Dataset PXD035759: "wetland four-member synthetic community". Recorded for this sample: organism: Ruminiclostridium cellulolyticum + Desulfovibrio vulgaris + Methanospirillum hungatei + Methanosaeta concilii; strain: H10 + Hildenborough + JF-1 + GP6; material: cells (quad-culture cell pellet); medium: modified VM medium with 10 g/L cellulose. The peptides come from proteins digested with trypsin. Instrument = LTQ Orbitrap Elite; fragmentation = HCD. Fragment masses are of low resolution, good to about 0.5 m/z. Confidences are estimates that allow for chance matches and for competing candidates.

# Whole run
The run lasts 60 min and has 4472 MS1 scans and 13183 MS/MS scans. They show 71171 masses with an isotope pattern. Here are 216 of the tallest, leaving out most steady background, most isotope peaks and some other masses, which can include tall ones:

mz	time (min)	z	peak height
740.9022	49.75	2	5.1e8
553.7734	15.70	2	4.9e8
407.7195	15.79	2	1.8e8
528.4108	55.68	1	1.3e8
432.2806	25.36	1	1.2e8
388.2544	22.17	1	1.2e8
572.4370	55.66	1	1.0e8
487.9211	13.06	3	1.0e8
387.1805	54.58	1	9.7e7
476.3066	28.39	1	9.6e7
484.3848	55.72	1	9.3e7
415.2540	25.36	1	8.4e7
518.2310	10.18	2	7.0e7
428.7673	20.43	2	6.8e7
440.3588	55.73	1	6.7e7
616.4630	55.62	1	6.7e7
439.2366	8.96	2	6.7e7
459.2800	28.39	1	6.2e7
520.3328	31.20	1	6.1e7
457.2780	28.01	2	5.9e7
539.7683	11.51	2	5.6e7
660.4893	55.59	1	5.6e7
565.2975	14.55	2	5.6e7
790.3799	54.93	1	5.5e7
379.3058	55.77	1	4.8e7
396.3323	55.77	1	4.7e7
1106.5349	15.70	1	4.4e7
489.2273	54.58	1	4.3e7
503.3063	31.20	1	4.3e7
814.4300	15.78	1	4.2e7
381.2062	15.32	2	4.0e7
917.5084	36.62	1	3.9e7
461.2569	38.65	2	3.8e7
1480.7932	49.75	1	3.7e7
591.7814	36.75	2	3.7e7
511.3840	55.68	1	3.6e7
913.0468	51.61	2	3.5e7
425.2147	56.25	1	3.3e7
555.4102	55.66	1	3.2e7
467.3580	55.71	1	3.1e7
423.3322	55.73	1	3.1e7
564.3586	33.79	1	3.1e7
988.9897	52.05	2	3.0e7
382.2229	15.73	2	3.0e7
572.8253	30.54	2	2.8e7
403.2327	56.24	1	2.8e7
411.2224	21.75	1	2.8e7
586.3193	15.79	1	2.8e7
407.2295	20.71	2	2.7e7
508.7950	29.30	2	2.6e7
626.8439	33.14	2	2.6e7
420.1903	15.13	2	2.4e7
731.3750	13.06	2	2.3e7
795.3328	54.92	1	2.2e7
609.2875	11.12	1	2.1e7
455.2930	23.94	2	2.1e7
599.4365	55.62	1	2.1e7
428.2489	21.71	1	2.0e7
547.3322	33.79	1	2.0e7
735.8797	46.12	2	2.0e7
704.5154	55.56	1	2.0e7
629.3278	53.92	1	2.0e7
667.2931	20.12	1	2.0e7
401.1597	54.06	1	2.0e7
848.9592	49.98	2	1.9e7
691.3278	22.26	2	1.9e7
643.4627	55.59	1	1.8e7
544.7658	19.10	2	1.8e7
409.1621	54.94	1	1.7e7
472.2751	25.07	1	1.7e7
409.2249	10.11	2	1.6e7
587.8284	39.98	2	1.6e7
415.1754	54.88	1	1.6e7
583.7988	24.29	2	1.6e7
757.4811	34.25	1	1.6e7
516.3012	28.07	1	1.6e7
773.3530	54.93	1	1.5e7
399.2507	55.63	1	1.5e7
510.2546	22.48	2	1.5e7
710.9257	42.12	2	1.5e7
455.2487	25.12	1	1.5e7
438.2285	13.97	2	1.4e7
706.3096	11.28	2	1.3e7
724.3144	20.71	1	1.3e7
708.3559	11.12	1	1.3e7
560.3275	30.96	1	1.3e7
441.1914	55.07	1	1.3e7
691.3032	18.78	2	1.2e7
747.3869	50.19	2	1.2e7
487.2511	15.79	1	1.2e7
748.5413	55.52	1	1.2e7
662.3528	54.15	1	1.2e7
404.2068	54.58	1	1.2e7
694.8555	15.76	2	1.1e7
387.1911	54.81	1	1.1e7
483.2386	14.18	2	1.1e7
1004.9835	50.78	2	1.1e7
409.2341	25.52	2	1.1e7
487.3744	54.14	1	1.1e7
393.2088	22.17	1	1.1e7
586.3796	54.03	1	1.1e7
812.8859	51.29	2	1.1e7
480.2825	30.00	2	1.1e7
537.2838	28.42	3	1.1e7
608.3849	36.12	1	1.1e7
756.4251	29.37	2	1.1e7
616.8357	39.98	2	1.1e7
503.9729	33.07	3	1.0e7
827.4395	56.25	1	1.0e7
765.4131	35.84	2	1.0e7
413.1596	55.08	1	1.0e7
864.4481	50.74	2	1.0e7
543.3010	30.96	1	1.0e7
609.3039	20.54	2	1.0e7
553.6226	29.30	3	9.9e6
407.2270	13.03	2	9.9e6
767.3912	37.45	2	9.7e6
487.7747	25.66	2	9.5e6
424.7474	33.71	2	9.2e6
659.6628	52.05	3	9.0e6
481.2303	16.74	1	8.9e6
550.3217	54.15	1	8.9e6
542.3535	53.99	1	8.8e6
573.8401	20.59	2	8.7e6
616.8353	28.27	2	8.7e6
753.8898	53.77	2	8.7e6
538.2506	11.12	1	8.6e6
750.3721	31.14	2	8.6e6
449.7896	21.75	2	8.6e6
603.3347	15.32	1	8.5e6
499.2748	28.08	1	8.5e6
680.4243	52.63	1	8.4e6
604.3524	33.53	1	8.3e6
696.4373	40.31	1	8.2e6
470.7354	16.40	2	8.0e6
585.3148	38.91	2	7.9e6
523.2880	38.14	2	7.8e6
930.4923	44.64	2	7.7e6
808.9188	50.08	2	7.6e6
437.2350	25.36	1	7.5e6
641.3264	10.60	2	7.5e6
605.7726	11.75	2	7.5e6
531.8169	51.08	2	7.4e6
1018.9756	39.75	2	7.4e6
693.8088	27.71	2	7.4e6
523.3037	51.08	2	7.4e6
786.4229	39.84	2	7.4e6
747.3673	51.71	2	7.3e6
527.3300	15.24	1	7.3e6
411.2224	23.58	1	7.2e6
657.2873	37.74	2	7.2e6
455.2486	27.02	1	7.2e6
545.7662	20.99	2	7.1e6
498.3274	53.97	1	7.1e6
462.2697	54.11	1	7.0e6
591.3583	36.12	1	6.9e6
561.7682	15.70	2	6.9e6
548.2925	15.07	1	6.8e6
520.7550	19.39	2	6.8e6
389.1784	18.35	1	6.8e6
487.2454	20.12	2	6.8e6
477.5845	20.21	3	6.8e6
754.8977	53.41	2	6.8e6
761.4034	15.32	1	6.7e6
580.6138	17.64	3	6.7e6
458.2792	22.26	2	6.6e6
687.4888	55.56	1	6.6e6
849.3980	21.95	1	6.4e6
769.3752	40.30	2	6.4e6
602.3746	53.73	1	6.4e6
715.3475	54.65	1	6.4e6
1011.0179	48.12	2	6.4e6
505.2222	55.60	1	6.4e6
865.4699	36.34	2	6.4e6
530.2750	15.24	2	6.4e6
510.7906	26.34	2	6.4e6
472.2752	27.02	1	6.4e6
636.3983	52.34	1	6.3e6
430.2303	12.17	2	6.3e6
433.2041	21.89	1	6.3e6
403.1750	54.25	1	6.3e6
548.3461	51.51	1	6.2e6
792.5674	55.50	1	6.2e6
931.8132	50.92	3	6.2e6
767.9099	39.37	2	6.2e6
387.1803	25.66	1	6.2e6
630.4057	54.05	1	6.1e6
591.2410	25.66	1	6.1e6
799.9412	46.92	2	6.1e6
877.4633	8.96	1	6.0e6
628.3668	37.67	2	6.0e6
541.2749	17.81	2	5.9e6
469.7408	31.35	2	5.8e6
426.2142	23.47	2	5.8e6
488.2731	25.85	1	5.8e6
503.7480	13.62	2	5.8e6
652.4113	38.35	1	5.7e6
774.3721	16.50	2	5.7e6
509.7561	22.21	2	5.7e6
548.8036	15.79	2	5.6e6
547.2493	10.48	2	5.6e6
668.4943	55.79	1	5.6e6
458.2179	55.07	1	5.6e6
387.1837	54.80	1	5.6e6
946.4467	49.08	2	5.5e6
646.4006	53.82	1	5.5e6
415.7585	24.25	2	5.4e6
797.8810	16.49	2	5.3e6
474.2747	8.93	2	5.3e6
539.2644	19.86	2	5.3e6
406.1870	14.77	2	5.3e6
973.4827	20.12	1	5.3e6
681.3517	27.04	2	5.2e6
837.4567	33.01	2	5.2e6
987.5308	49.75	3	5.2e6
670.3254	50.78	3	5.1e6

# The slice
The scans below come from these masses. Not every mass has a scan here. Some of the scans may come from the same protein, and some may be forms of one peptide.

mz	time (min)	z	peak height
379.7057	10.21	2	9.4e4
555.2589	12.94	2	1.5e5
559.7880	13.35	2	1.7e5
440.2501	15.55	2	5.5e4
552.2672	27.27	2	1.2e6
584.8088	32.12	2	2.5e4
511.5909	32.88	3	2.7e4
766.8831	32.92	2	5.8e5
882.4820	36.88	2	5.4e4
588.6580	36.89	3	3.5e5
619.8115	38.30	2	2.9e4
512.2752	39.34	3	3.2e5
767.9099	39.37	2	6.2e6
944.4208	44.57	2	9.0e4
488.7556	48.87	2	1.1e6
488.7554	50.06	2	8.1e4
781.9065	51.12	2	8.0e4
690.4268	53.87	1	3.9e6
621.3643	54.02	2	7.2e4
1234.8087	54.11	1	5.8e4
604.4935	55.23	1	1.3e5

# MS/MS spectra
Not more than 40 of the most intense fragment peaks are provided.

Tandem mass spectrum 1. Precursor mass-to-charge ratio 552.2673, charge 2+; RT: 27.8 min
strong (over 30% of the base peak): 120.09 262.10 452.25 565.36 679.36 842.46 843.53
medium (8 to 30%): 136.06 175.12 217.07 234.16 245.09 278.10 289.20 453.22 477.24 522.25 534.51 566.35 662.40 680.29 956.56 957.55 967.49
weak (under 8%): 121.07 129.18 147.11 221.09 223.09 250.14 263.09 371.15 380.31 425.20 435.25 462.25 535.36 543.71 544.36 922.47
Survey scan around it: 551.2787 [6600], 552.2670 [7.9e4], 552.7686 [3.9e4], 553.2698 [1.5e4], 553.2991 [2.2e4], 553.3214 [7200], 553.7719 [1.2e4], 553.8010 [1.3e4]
Ion assignments: 175.12 = y1 +R; 289.20 = y2 +N; 452.25 = y3 +Y; 565.36 = y4 +I; 679.36 = y5 +N; 842.46 = y6 +Y; 956.56 = y7 +N; 262.10 = b2 +FN; 425.20 = b3 +Y; 435.25 = y3-17; 662.40 = y5-17; 245.09 = b2-17; 522.25 = b4-17; 234.16 = a2; 136.06 = Imm-Y; 453.22 = y3+i; 566.35 = y4+i; 680.29 = y5+i; 843.53 = y6+i; 957.55 = y7+i
Putative peptide: FNYNIYNR
Certainty: 99%
Source protein: Propeptide PepSY amd peptidase M4 (Ccel_1339, B8I195)

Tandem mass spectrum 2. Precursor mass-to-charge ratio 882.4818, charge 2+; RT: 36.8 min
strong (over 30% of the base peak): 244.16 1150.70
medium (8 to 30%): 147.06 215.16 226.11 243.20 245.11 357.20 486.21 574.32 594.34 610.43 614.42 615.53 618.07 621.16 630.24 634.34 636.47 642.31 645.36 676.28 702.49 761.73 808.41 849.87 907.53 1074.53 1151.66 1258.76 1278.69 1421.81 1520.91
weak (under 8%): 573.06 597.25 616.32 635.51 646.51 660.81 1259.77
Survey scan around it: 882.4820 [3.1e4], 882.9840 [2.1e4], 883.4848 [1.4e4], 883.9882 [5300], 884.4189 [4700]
Ion assignments: 147.06 = y1 +K; 244.16 = y2 +P; 1150.70 = y10; 1278.69 = y11 +K; 761.73 = y13(2+) +NE; 243.20 = b2 +LE; 357.20 = b3 +N; 486.21 = b4 +E; 614.42 = b5 +K; 1074.53 = b9; 594.34 = b10(2+) +L; 1258.76 = b11 +A; 1421.81 = b12 +Y; 1520.91 = b13 +V; 597.25 = b5-17; 215.16 = a2; 226.11 = y2-18 or b2-17; 1151.66 = y10+i; 1259.77 = b11+i
Putative peptide: LENEKPVTYLAYVPK
Certainty: 99%
Source protein: Propeptide PepSY amd peptidase M4 (Ccel_1339, B8I195)

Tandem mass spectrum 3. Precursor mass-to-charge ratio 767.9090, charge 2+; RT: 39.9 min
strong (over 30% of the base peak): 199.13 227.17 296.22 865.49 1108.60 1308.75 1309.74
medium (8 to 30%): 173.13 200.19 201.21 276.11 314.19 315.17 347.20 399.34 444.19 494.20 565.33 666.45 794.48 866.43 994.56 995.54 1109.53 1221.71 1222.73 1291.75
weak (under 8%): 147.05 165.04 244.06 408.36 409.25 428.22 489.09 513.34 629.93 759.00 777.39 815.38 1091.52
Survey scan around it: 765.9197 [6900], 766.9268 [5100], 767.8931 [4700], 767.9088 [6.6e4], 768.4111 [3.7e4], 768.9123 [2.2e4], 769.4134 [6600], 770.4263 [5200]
Ion assignments: 147.05 = y1 +K; 276.11 = y2 +E; 347.20 = y3 +A; 494.20 = y4 +F; 565.33 = y5 +A; 666.45 = y6 +T; 794.48 = y7 +Q; 865.49 = y8 +A; 994.56 = y9 +E; 1108.60 = y10 +N; 1221.71 = y11 +L; 1308.75 = y12 +S; 227.17 = b2 +II; 314.19 = b3 +S; 777.39 = y7-17; 1091.52 = y10-17; 1291.75 = y12-17; 296.22 = b3-18; 409.25 = b4-18; 199.13 = a2; 399.34 = a4; 513.34 = a5; 759.00 = prec-18(2+); 866.43 = y8+i; 995.54 = y9+i; 1109.53 = y10+i; 1222.73 = y11+i; 1309.74 = y12+i
Putative peptide: IISLNEAQTAFAEK
Certainty: 99%
Source protein: Propeptide PepSY amd peptidase M4 (Ccel_1339, B8I195)

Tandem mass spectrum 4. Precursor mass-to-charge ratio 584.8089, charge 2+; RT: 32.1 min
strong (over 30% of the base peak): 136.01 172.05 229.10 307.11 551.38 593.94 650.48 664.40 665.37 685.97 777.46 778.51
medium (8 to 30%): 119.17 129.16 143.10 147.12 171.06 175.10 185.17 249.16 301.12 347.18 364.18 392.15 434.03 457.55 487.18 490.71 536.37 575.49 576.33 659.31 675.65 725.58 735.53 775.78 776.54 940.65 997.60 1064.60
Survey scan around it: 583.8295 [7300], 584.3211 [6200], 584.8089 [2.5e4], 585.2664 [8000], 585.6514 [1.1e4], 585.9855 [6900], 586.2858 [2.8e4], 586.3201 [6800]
Ion assignments: 175.10 = y1 +R; 551.38 = y4 +NYV; 664.40 = y5 +I; 777.46 = y6 +I; 940.65 = y7 +Y; 997.60 = y8 +G; 172.05 = b2 +NG; 229.10 = b3 +G; 392.15 = b4 +Y; 487.18 = b5-18; 364.18 = a4; 136.01 = Imm-Y; 665.37 = y5+i; 778.51 = y6+i
Putative peptide: NGGYIINYVR
Certainty: 99%
Source protein: Propeptide PepSY amd peptidase M4 (Ccel_1339, B8I195)

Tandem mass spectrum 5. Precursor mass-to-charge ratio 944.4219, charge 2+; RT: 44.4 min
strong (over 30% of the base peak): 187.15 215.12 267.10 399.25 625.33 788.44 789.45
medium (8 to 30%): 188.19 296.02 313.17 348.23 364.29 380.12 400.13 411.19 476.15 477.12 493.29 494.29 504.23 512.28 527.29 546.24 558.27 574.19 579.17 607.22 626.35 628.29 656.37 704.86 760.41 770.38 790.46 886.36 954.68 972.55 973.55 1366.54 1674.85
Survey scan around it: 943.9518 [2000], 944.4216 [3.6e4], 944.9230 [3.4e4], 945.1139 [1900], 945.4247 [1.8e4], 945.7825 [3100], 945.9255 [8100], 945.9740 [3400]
Ion assignments: no assignments
Putative peptide: unknown

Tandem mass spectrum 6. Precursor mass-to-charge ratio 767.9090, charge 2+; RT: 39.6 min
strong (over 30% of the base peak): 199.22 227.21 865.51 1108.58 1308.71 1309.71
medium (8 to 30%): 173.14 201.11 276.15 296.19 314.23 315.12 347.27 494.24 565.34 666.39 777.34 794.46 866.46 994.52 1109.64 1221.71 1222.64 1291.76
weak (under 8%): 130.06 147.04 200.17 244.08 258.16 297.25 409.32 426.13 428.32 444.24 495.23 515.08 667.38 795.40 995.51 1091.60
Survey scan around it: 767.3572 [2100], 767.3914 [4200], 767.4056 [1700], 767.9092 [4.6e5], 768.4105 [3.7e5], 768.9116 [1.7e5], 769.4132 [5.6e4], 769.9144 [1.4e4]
The same precursor as scan 3 and at about the same time. The peaks in common include that scan's y5, y6, y7, y8, y9, y10, y11 and y12.
Ion assignments: 147.04 = y1 +K; 276.15 = y2 +E; 347.27 = y3 +A; 494.24 = y4 +F; 565.34 = y5 +A; 666.39 = y6 +T; 794.46 = y7 +Q; 865.51 = y8 +A; 994.52 = y9 +E; 1108.58 = y10 +N; 1221.71 = y11 +L; 1308.71 = y12 +S; 227.21 = b2 +II; 314.23 = b3 +S; 130.06 = y1-17; 258.16 = y2-18; 777.34 = y7-17; 1091.60 = y10-17; 1291.76 = y12-17; 296.19 = b3-18; 409.32 = b4-18; 199.22 = a2; 495.23 = y4+i; 667.38 = y6+i; 795.40 = y7+i; 866.46 = y8+i; 995.51 = y9+i; 1109.64 = y10+i; 1222.64 = y11+i; 1309.71 = y12+i
Putative peptide: IISLNEAQTAFAEK
Certainty: 99%
Source protein: Propeptide PepSY amd peptidase M4 (Ccel_1339, B8I195)

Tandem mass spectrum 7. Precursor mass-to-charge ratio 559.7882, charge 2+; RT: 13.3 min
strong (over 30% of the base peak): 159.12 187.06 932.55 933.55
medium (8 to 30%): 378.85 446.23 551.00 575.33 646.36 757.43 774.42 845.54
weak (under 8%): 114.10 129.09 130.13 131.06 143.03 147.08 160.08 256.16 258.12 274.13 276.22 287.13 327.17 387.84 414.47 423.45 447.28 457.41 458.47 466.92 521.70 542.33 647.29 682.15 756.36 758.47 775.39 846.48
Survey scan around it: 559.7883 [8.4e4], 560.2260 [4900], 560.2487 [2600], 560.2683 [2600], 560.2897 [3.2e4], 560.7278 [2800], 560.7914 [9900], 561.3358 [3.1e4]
Ion assignments: 147.08 = y1 +K; 276.22 = y2 +E; 446.23 = y4 +GI; 575.33 = y5 +E; 646.36 = y6 +A; 774.42 = y7 +Q; 387.84 = y7(2+); 845.54 = y8 +A; 423.45 = y8(2+); 932.55 = y9 +S; 466.92 = y9(2+); 187.06 = b2 +SV; 274.13 = b3 +S; 129.09 = y1-18; 258.12 = y2-18; 756.36 = y7-18; 757.43 = y7-17; 378.85 = y7-18(2+); 256.16 = b3-18; 327.17 = b4-18; 159.12 = a2; 551.00 = prec-18(2+); 447.28 = y4+i; 647.29 = y6+i; 758.47 = y7-17+i; 775.39 = y7+i; 846.48 = y8+i; 933.55 = y9+i
Putative peptide: SVSAQAEGIEK
Certainty: 99%
Source protein: Transcriptional regulator, BadM/Rrf2 family (Ccel_0924, B8I8Q8)

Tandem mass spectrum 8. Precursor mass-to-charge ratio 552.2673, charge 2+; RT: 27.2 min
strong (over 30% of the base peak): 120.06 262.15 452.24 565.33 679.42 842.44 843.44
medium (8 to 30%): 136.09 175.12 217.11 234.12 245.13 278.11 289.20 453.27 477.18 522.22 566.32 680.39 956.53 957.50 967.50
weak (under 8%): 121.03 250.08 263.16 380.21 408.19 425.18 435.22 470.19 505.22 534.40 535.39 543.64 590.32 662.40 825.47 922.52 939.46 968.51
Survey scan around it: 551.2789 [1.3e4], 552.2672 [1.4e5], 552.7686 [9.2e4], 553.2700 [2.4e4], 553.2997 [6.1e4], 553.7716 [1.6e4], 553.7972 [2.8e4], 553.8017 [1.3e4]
The same precursor as scan 1. Shared peaks include scan 1's b3, y1, y2, y3, y4, y5, y6 and y7.
Ion assignments: 175.12 = y1 +R; 289.20 = y2 +N; 452.24 = y3 +Y; 565.33 = y4 +I; 679.42 = y5 +N; 842.44 = y6 +Y; 956.53 = y7 +N; 262.15 = b2 +FN; 425.18 = b3 +Y; 435.22 = y3-17; 662.40 = y5-17; 825.47 = y6-17; 939.46 = y7-17; 245.13 = b2-17; 408.19 = b3-17; 522.22 = b4-17; 234.12 = a2; 136.09 = Imm-Y; 453.27 = y3+i; 566.32 = y4+i; 680.39 = y5+i; 843.44 = y6+i; 957.50 = y7+i
Putative peptide: FNYNIYNR
Certainty: 99%
Source protein: Propeptide PepSY amd peptidase M4 (Ccel_1339, B8I195)

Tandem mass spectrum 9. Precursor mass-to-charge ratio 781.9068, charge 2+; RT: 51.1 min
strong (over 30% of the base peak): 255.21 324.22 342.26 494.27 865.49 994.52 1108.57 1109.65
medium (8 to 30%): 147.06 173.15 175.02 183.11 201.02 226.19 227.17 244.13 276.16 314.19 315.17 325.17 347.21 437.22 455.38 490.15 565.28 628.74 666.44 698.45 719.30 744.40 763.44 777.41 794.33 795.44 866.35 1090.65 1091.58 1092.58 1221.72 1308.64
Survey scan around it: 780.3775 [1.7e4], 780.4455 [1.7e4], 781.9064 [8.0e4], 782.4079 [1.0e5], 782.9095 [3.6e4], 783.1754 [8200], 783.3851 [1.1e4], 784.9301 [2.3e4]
Against scan 3, the neutral mass is about 28.00 Da heavier. Recurring here: scan 3's y5, y6, y7, y8, y9, y10, y11 and y12. Shifted by that mass: that scan's b2 to 255.21, b3 to 342.26.
Ion assignments: 147.06 = y1 +K; 276.16 = y2 +E; 347.21 = y3 +A; 494.27 = y4 +F; 565.28 = y5 +A; 666.44 = y6 +T; 794.33 = y7 +Q; 865.49 = y8 +A; 994.52 = y9 +E; 1108.57 = y10 +N; 1221.72 = y11 +L; 1308.64 = y12 +S; 255.21 = b2 +[Formyl]-II; 342.26 = b3 +S; 455.38 = b4 +L; 698.45 = b6 +NE; 777.41 = y7-17; 1090.65 = y10-18; 1091.58 = y10-17; 324.22 = b3-18; 437.22 = b4-18; 227.17 = a2; 314.19 = a3; 795.44 = y7+i; 866.35 = y8+i; 1092.58 = y10-17+i; 1109.65 = y10+i
Putative peptide: [Formyl]-IISLNEAQTAFAEK
Certainty: 85%
Source protein: Propeptide PepSY amd peptidase M4 (Ccel_1339, B8I195)

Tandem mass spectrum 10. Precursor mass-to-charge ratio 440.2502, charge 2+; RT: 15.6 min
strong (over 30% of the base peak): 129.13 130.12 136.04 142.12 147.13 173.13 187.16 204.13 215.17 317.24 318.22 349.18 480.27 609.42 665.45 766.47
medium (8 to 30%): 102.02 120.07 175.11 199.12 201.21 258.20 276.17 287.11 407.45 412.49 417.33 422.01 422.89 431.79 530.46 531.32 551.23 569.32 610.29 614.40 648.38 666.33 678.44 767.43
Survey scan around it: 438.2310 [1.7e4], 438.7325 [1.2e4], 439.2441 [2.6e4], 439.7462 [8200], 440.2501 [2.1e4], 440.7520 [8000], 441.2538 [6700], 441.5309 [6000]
Ion assignments: 147.13 = y1 +K; 204.13 = y2 +G; 317.24 = y3 +L; 480.27 = y4 +Y; 551.23 = y5 +A; 276.17 = y5(2+); 665.45 = y6 +N; 766.47 = y7 +T; 215.17 = b2 +LT; 129.13 = y1-18; 187.16 = a2; 648.38 = y6-17 or a6; 136.04 = Imm-Y; 666.33 = y6+i; 767.43 = y7+i
Putative peptide: LTNAYLGK
Certainty: 99%
Source protein: Propeptide PepSY amd peptidase M4 (Ccel_1339, B8I195)

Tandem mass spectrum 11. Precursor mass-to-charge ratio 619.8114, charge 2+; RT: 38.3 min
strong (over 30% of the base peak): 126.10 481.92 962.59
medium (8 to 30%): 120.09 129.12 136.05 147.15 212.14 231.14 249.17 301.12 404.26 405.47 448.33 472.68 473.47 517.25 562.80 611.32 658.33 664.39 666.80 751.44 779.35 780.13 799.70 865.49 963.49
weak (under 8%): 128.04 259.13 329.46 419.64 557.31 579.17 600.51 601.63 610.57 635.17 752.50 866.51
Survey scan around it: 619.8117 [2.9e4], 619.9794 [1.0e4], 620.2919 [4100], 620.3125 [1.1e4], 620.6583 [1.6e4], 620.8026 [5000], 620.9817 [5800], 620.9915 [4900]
Ion assignments: 404.26 = y4; 517.25 = y5 +L; 664.39 = y6 +F; 751.44 = y7 +S; 865.49 = y8 +N; 962.59 = y9 +P; 481.92 = y9(2+); 963.49 = b9; 557.31 = b5-18; 249.17 = a2; 120.09 = Imm-F; 752.50 = y7+i; 866.51 = y8+i
Putative peptide: EFPNSFLGATR
Certainty: 99%
Source protein: N-acetyl-gamma-glutamyl-phosphate reductase (argC, B8I8A4)

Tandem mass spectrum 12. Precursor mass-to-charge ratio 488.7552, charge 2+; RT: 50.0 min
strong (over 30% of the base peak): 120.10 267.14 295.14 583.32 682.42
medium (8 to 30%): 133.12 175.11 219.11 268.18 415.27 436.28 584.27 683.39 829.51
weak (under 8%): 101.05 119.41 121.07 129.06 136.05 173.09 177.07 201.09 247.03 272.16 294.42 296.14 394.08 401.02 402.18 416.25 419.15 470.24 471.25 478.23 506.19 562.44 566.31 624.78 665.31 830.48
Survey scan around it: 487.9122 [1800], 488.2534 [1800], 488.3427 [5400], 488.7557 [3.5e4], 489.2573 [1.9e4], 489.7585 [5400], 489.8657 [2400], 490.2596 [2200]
Ion assignments: 175.11 = y1 +R; 436.28 = y3 +FN; 583.32 = y4 +F; 682.42 = y5 +V; 829.51 = y6 +F; 415.27 = y6(2+); 295.14 = b2 +FF; 272.16 = y2-17; 419.15 = y3-17; 566.31 = y4-17; 665.31 = y5-17; 267.14 = a2; 584.27 = y4+i; 683.39 = y5+i; 830.48 = y6+i
Putative peptide: FFVFFNR
Certainty: 99%
Source protein: Flavodoxin/nitric oxide synthase (Ccel_2544, B8I6A7)

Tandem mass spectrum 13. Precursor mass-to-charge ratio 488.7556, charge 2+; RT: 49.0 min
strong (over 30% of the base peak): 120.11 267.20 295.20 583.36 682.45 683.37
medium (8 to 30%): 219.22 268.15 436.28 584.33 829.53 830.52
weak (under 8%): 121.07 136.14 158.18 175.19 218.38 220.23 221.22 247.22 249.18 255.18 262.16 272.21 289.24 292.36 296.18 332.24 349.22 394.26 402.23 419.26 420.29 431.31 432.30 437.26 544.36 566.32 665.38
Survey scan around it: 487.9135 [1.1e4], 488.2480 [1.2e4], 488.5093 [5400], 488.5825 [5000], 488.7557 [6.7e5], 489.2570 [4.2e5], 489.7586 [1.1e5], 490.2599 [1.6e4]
The same precursor as scan 12. Recurring here: scan 12's b2, y1, y3, y4, y5 and y6.
Ion assignments: 175.19 = y1 +R; 289.24 = y2 +N; 436.28 = y3 +F; 583.36 = y4 +F; 682.45 = y5 +V; 829.53 = y6 +F; 295.20 = b2 +FF; 394.26 = b3 +V; 272.21 = y2-17; 419.26 = y3-17; 566.32 = y4-17; 665.38 = y5-17; 267.20 = a2; 420.29 = y3-17+i; 437.26 = y3+i; 584.33 = y4+i; 683.37 = y5+i; 830.52 = y6+i
Putative peptide: FFVFFNR
Certainty: 99%
Source protein: Flavodoxin/nitric oxide synthase (Ccel_2544, B8I6A7)

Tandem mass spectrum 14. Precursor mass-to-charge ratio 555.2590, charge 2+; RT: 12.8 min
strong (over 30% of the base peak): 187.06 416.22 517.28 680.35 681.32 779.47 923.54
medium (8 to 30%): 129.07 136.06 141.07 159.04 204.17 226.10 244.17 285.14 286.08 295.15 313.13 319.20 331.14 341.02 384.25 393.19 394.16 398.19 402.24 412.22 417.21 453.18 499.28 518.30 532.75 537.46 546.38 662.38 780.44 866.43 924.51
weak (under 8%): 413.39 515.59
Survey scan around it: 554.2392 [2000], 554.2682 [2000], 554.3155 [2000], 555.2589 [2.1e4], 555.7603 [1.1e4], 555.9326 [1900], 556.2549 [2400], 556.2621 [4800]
Ion assignments: 204.17 = y2 +GK; 319.20 = y3 +D; 416.22 = y4 +P; 517.28 = y5 +T; 680.35 = y6 +Y; 779.47 = y7 +V; 866.43 = y8 +S; 923.54 = y9 +G; 187.06 = b2 +AD; 244.17 = b3 +G; 331.14 = b4 +S; 129.07 = y1-18; 398.19 = y4-18; 499.28 = y5-18; 662.38 = y6-18; 226.10 = b3-18; 313.13 = b4-18; 412.22 = b5-18; 159.04 = a2; 402.24 = a5; 546.38 = prec-18(2+); 136.06 = Imm-Y; 413.39 = b5-18+i; 417.21 = y4+i; 518.30 = y5+i; 681.32 = y6+i; 780.44 = y7+i; 924.51 = y9+i
Putative peptide: ADGSVYTPDGK
Certainty: 99%
Source protein: Peptidase M15B and M15C DD-carboxypeptidase VanY/endolysin (Ccel_3025, B8I8Y5)

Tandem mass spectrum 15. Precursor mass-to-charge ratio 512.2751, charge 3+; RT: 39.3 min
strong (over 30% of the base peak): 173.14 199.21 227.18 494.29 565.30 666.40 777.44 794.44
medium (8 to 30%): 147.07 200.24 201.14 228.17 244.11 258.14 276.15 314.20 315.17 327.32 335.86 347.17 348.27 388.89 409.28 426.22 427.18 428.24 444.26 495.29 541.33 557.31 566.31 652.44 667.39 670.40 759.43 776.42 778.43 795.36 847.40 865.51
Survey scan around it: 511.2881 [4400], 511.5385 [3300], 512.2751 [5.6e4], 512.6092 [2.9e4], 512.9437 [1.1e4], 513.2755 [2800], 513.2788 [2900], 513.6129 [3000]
Same neutral mass as scan 3, at another charge. Recurring here: that scan's y1, y2, y3, y4, y5, y6, y7 and y8.
Ion assignments: 147.07 = y1 +K; 276.15 = y2 +E; 347.17 = y3 +A; 494.29 = y4 +F; 565.30 = y5 +A; 666.40 = y6 +T; 794.44 = y7 +Q; 865.51 = y8 +A; 227.18 = b2 +II; 314.20 = b3 +S; 541.33 = b5 +LN; 670.40 = b6 +E; 258.14 = y2-18; 776.42 = y7-18; 388.89 = y7-18(2+); 847.40 = y8-18; 409.28 = b4-18; 652.44 = b6-18; 426.22 = b8-18(2+); 199.21 = a2; 495.29 = y4+i; 566.31 = y5+i; 667.39 = y6+i; 795.36 = y7+i
Putative peptide: IISLNEAQTAFAEK
Certainty: 99%
Source protein: Propeptide PepSY amd peptidase M4 (Ccel_1339, B8I195)

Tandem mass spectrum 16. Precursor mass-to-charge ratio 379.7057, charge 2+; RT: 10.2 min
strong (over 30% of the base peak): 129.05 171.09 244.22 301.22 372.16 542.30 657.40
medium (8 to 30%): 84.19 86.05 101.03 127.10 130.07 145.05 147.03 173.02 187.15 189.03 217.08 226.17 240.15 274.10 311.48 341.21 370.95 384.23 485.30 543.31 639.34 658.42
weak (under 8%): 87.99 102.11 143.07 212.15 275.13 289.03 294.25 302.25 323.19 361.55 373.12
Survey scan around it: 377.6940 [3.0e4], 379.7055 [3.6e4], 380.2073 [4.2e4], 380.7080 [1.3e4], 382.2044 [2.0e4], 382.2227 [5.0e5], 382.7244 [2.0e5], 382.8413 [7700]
Ion assignments: 147.03 = y1 +K; 244.22 = y2 +P; 301.22 = y3 +G; 372.16 = y4 +A; 485.30 = y5 +I; 542.30 = y6 +G; 657.40 = y7 +D; 217.08 = b2 +TD; 274.10 = b3 +G; 129.05 = y1-18; 226.17 = y2-18; 639.34 = y7-18; 189.03 = a2; 370.95 = prec-18(2+); 86.05 = Imm-L/I; 373.12 = y4+i; 543.31 = y6+i; 658.42 = y7+i
Putative peptide: TDGIAGPK
Certainty: 99%
Source protein: Peptidase M15B and M15C DD-carboxypeptidase VanY/endolysin (Ccel_3025, B8I8Y5)

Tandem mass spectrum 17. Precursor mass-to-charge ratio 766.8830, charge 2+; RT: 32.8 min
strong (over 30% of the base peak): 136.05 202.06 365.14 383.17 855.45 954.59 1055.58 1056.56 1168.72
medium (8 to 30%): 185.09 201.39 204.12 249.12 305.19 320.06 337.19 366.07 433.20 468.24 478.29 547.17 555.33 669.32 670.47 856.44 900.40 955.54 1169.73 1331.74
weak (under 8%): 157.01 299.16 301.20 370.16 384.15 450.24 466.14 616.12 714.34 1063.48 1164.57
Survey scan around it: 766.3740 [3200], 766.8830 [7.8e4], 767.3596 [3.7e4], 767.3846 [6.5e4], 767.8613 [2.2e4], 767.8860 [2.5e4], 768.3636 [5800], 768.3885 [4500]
Ion assignments: 204.12 = y2 +GK; 305.19 = y3 +T; 468.24 = y4 +Y; 555.33 = y5 +S; 669.32 = y6 +N; 855.45 = y8 +SV; 954.59 = y9 +V; 1055.58 = y10 +T; 1168.72 = y11 +I; 1331.74 = y12 +Y; 202.06 = b2 +SN; 365.14 = b3 +Y; 478.29 = b4 +I; 714.34 = y13-18(2+); 185.09 = b2-17; 337.19 = a3; 136.05 = Imm-Y; 366.07 = b3+i; 670.47 = y6+i; 856.44 = y8+i; 955.54 = y9+i; 1056.56 = y10+i; 1169.73 = y11+i
Putative peptide: SNYITVSVNSYTGK
Certainty: 99%
Source protein: Propeptide PepSY amd peptidase M4 (Ccel_1339, B8I195)

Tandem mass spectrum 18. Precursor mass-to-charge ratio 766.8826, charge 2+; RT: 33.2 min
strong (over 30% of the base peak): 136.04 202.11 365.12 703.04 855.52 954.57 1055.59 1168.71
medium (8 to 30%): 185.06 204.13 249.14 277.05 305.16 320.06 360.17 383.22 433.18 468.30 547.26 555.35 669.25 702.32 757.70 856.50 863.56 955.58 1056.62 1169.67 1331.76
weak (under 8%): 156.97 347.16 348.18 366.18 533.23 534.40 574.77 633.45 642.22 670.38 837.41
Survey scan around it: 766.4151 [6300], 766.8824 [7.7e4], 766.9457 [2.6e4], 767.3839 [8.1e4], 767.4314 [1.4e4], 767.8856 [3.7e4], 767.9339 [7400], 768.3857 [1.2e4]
Same precursor as scan 17 and at about the same time. Shared peaks include that scan's y4, y5, y6, y8, y9, y10, y11 and y12.
Ion assignments: 204.13 = y2 +GK; 305.16 = y3 +T; 468.30 = y4 +Y; 555.35 = y5 +S; 669.25 = y6 +N; 855.52 = y8 +SV; 954.57 = y9 +V; 1055.59 = y10 +T; 1168.71 = y11 +I; 1331.76 = y12 +Y; 202.11 = b2 +SN; 365.12 = b3 +Y; 837.41 = y8-18; 185.06 = b2-17; 347.16 = b3-18; 348.18 = b3-17; 757.70 = prec-18(2+); 136.04 = Imm-Y; 366.18 = b3+i; 670.38 = y6+i; 856.50 = y8+i; 955.58 = y9+i; 1056.62 = y10+i; 1169.67 = y11+i
Putative peptide: SNYITVSVNSYTGK
Certainty: 99%
Source protein: Propeptide PepSY amd peptidase M4 (Ccel_1339, B8I195)

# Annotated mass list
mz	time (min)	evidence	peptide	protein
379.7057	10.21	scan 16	TDGIAGPK	Peptidase M15B and M15C DD-carboxypeptidase VanY/endolysin (B8I8Y5)
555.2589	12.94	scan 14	ADGSVYTPDGK	Peptidase M15B and M15C DD-carboxypeptidase VanY/endolysin (B8I8Y5)
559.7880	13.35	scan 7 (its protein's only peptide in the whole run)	SVSAQAEGIEK	Transcriptional regulator, BadM/Rrf2 family (B8I8Q8) (rests on one peptide)
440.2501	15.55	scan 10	LTNAYLGK	Propeptide PepSY amd peptidase M4 (B8I195)
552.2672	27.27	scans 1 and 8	FNYNIYNR	Propeptide PepSY amd peptidase M4 (B8I195)
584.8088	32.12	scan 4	NGGYIINYVR	Propeptide PepSY amd peptidase M4 (B8I195)
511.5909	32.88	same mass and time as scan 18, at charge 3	SNYITVSVNSYTGK	Propeptide PepSY amd peptidase M4 (B8I195)
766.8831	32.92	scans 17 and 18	SNYITVSVNSYTGK	Propeptide PepSY amd peptidase M4 (B8I195)
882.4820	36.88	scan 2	LENEKPVTYLAYVPK	Propeptide PepSY amd peptidase M4 (B8I195)
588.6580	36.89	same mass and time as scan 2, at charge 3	LENEKPVTYLAYVPK	Propeptide PepSY amd peptidase M4 (B8I195)
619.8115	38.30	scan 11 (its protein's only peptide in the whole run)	EFPNSFLGATR	argC (rests on one peptide)
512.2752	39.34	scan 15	IISLNEAQTAFAEK	Propeptide PepSY amd peptidase M4 (B8I195)
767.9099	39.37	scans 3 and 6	IISLNEAQTAFAEK	Propeptide PepSY amd peptidase M4 (B8I195)
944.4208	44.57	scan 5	unlabelled	-
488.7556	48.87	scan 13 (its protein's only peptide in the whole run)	FFVFFNR	Flavodoxin/nitric oxide synthase (B8I6A7) (rests on one peptide)
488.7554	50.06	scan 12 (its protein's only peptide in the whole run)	FFVFFNR	Flavodoxin/nitric oxide synthase (B8I6A7) (rests on one peptide)
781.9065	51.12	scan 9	[Formyl]-IISLNEAQTAFAEK	Propeptide PepSY amd peptidase M4 (B8I195)
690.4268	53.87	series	probably an ethoxylated polymer, one of a series with steps of C2H4O	-
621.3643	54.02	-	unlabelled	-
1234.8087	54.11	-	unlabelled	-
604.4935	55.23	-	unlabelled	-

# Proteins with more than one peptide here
- Scans 1, 2, 3, 4, 6, 8, 9, 10, 15, 17 and 18: 6 peptides of Propeptide PepSY amd peptidase M4 (Ccel_1339, B8I195). These scans cover residues 54-61, 144-153, 162-175, 195-208, 219-233 and 318-325 of its 718 residues.
- Scans 14 and 16: 2 peptides of Peptidase M15B and M15C DD-carboxypeptidase VanY/endolysin (Ccel_3025, B8I8Y5). These scans cover residues 65-75 and 164-171 of its 233 residues.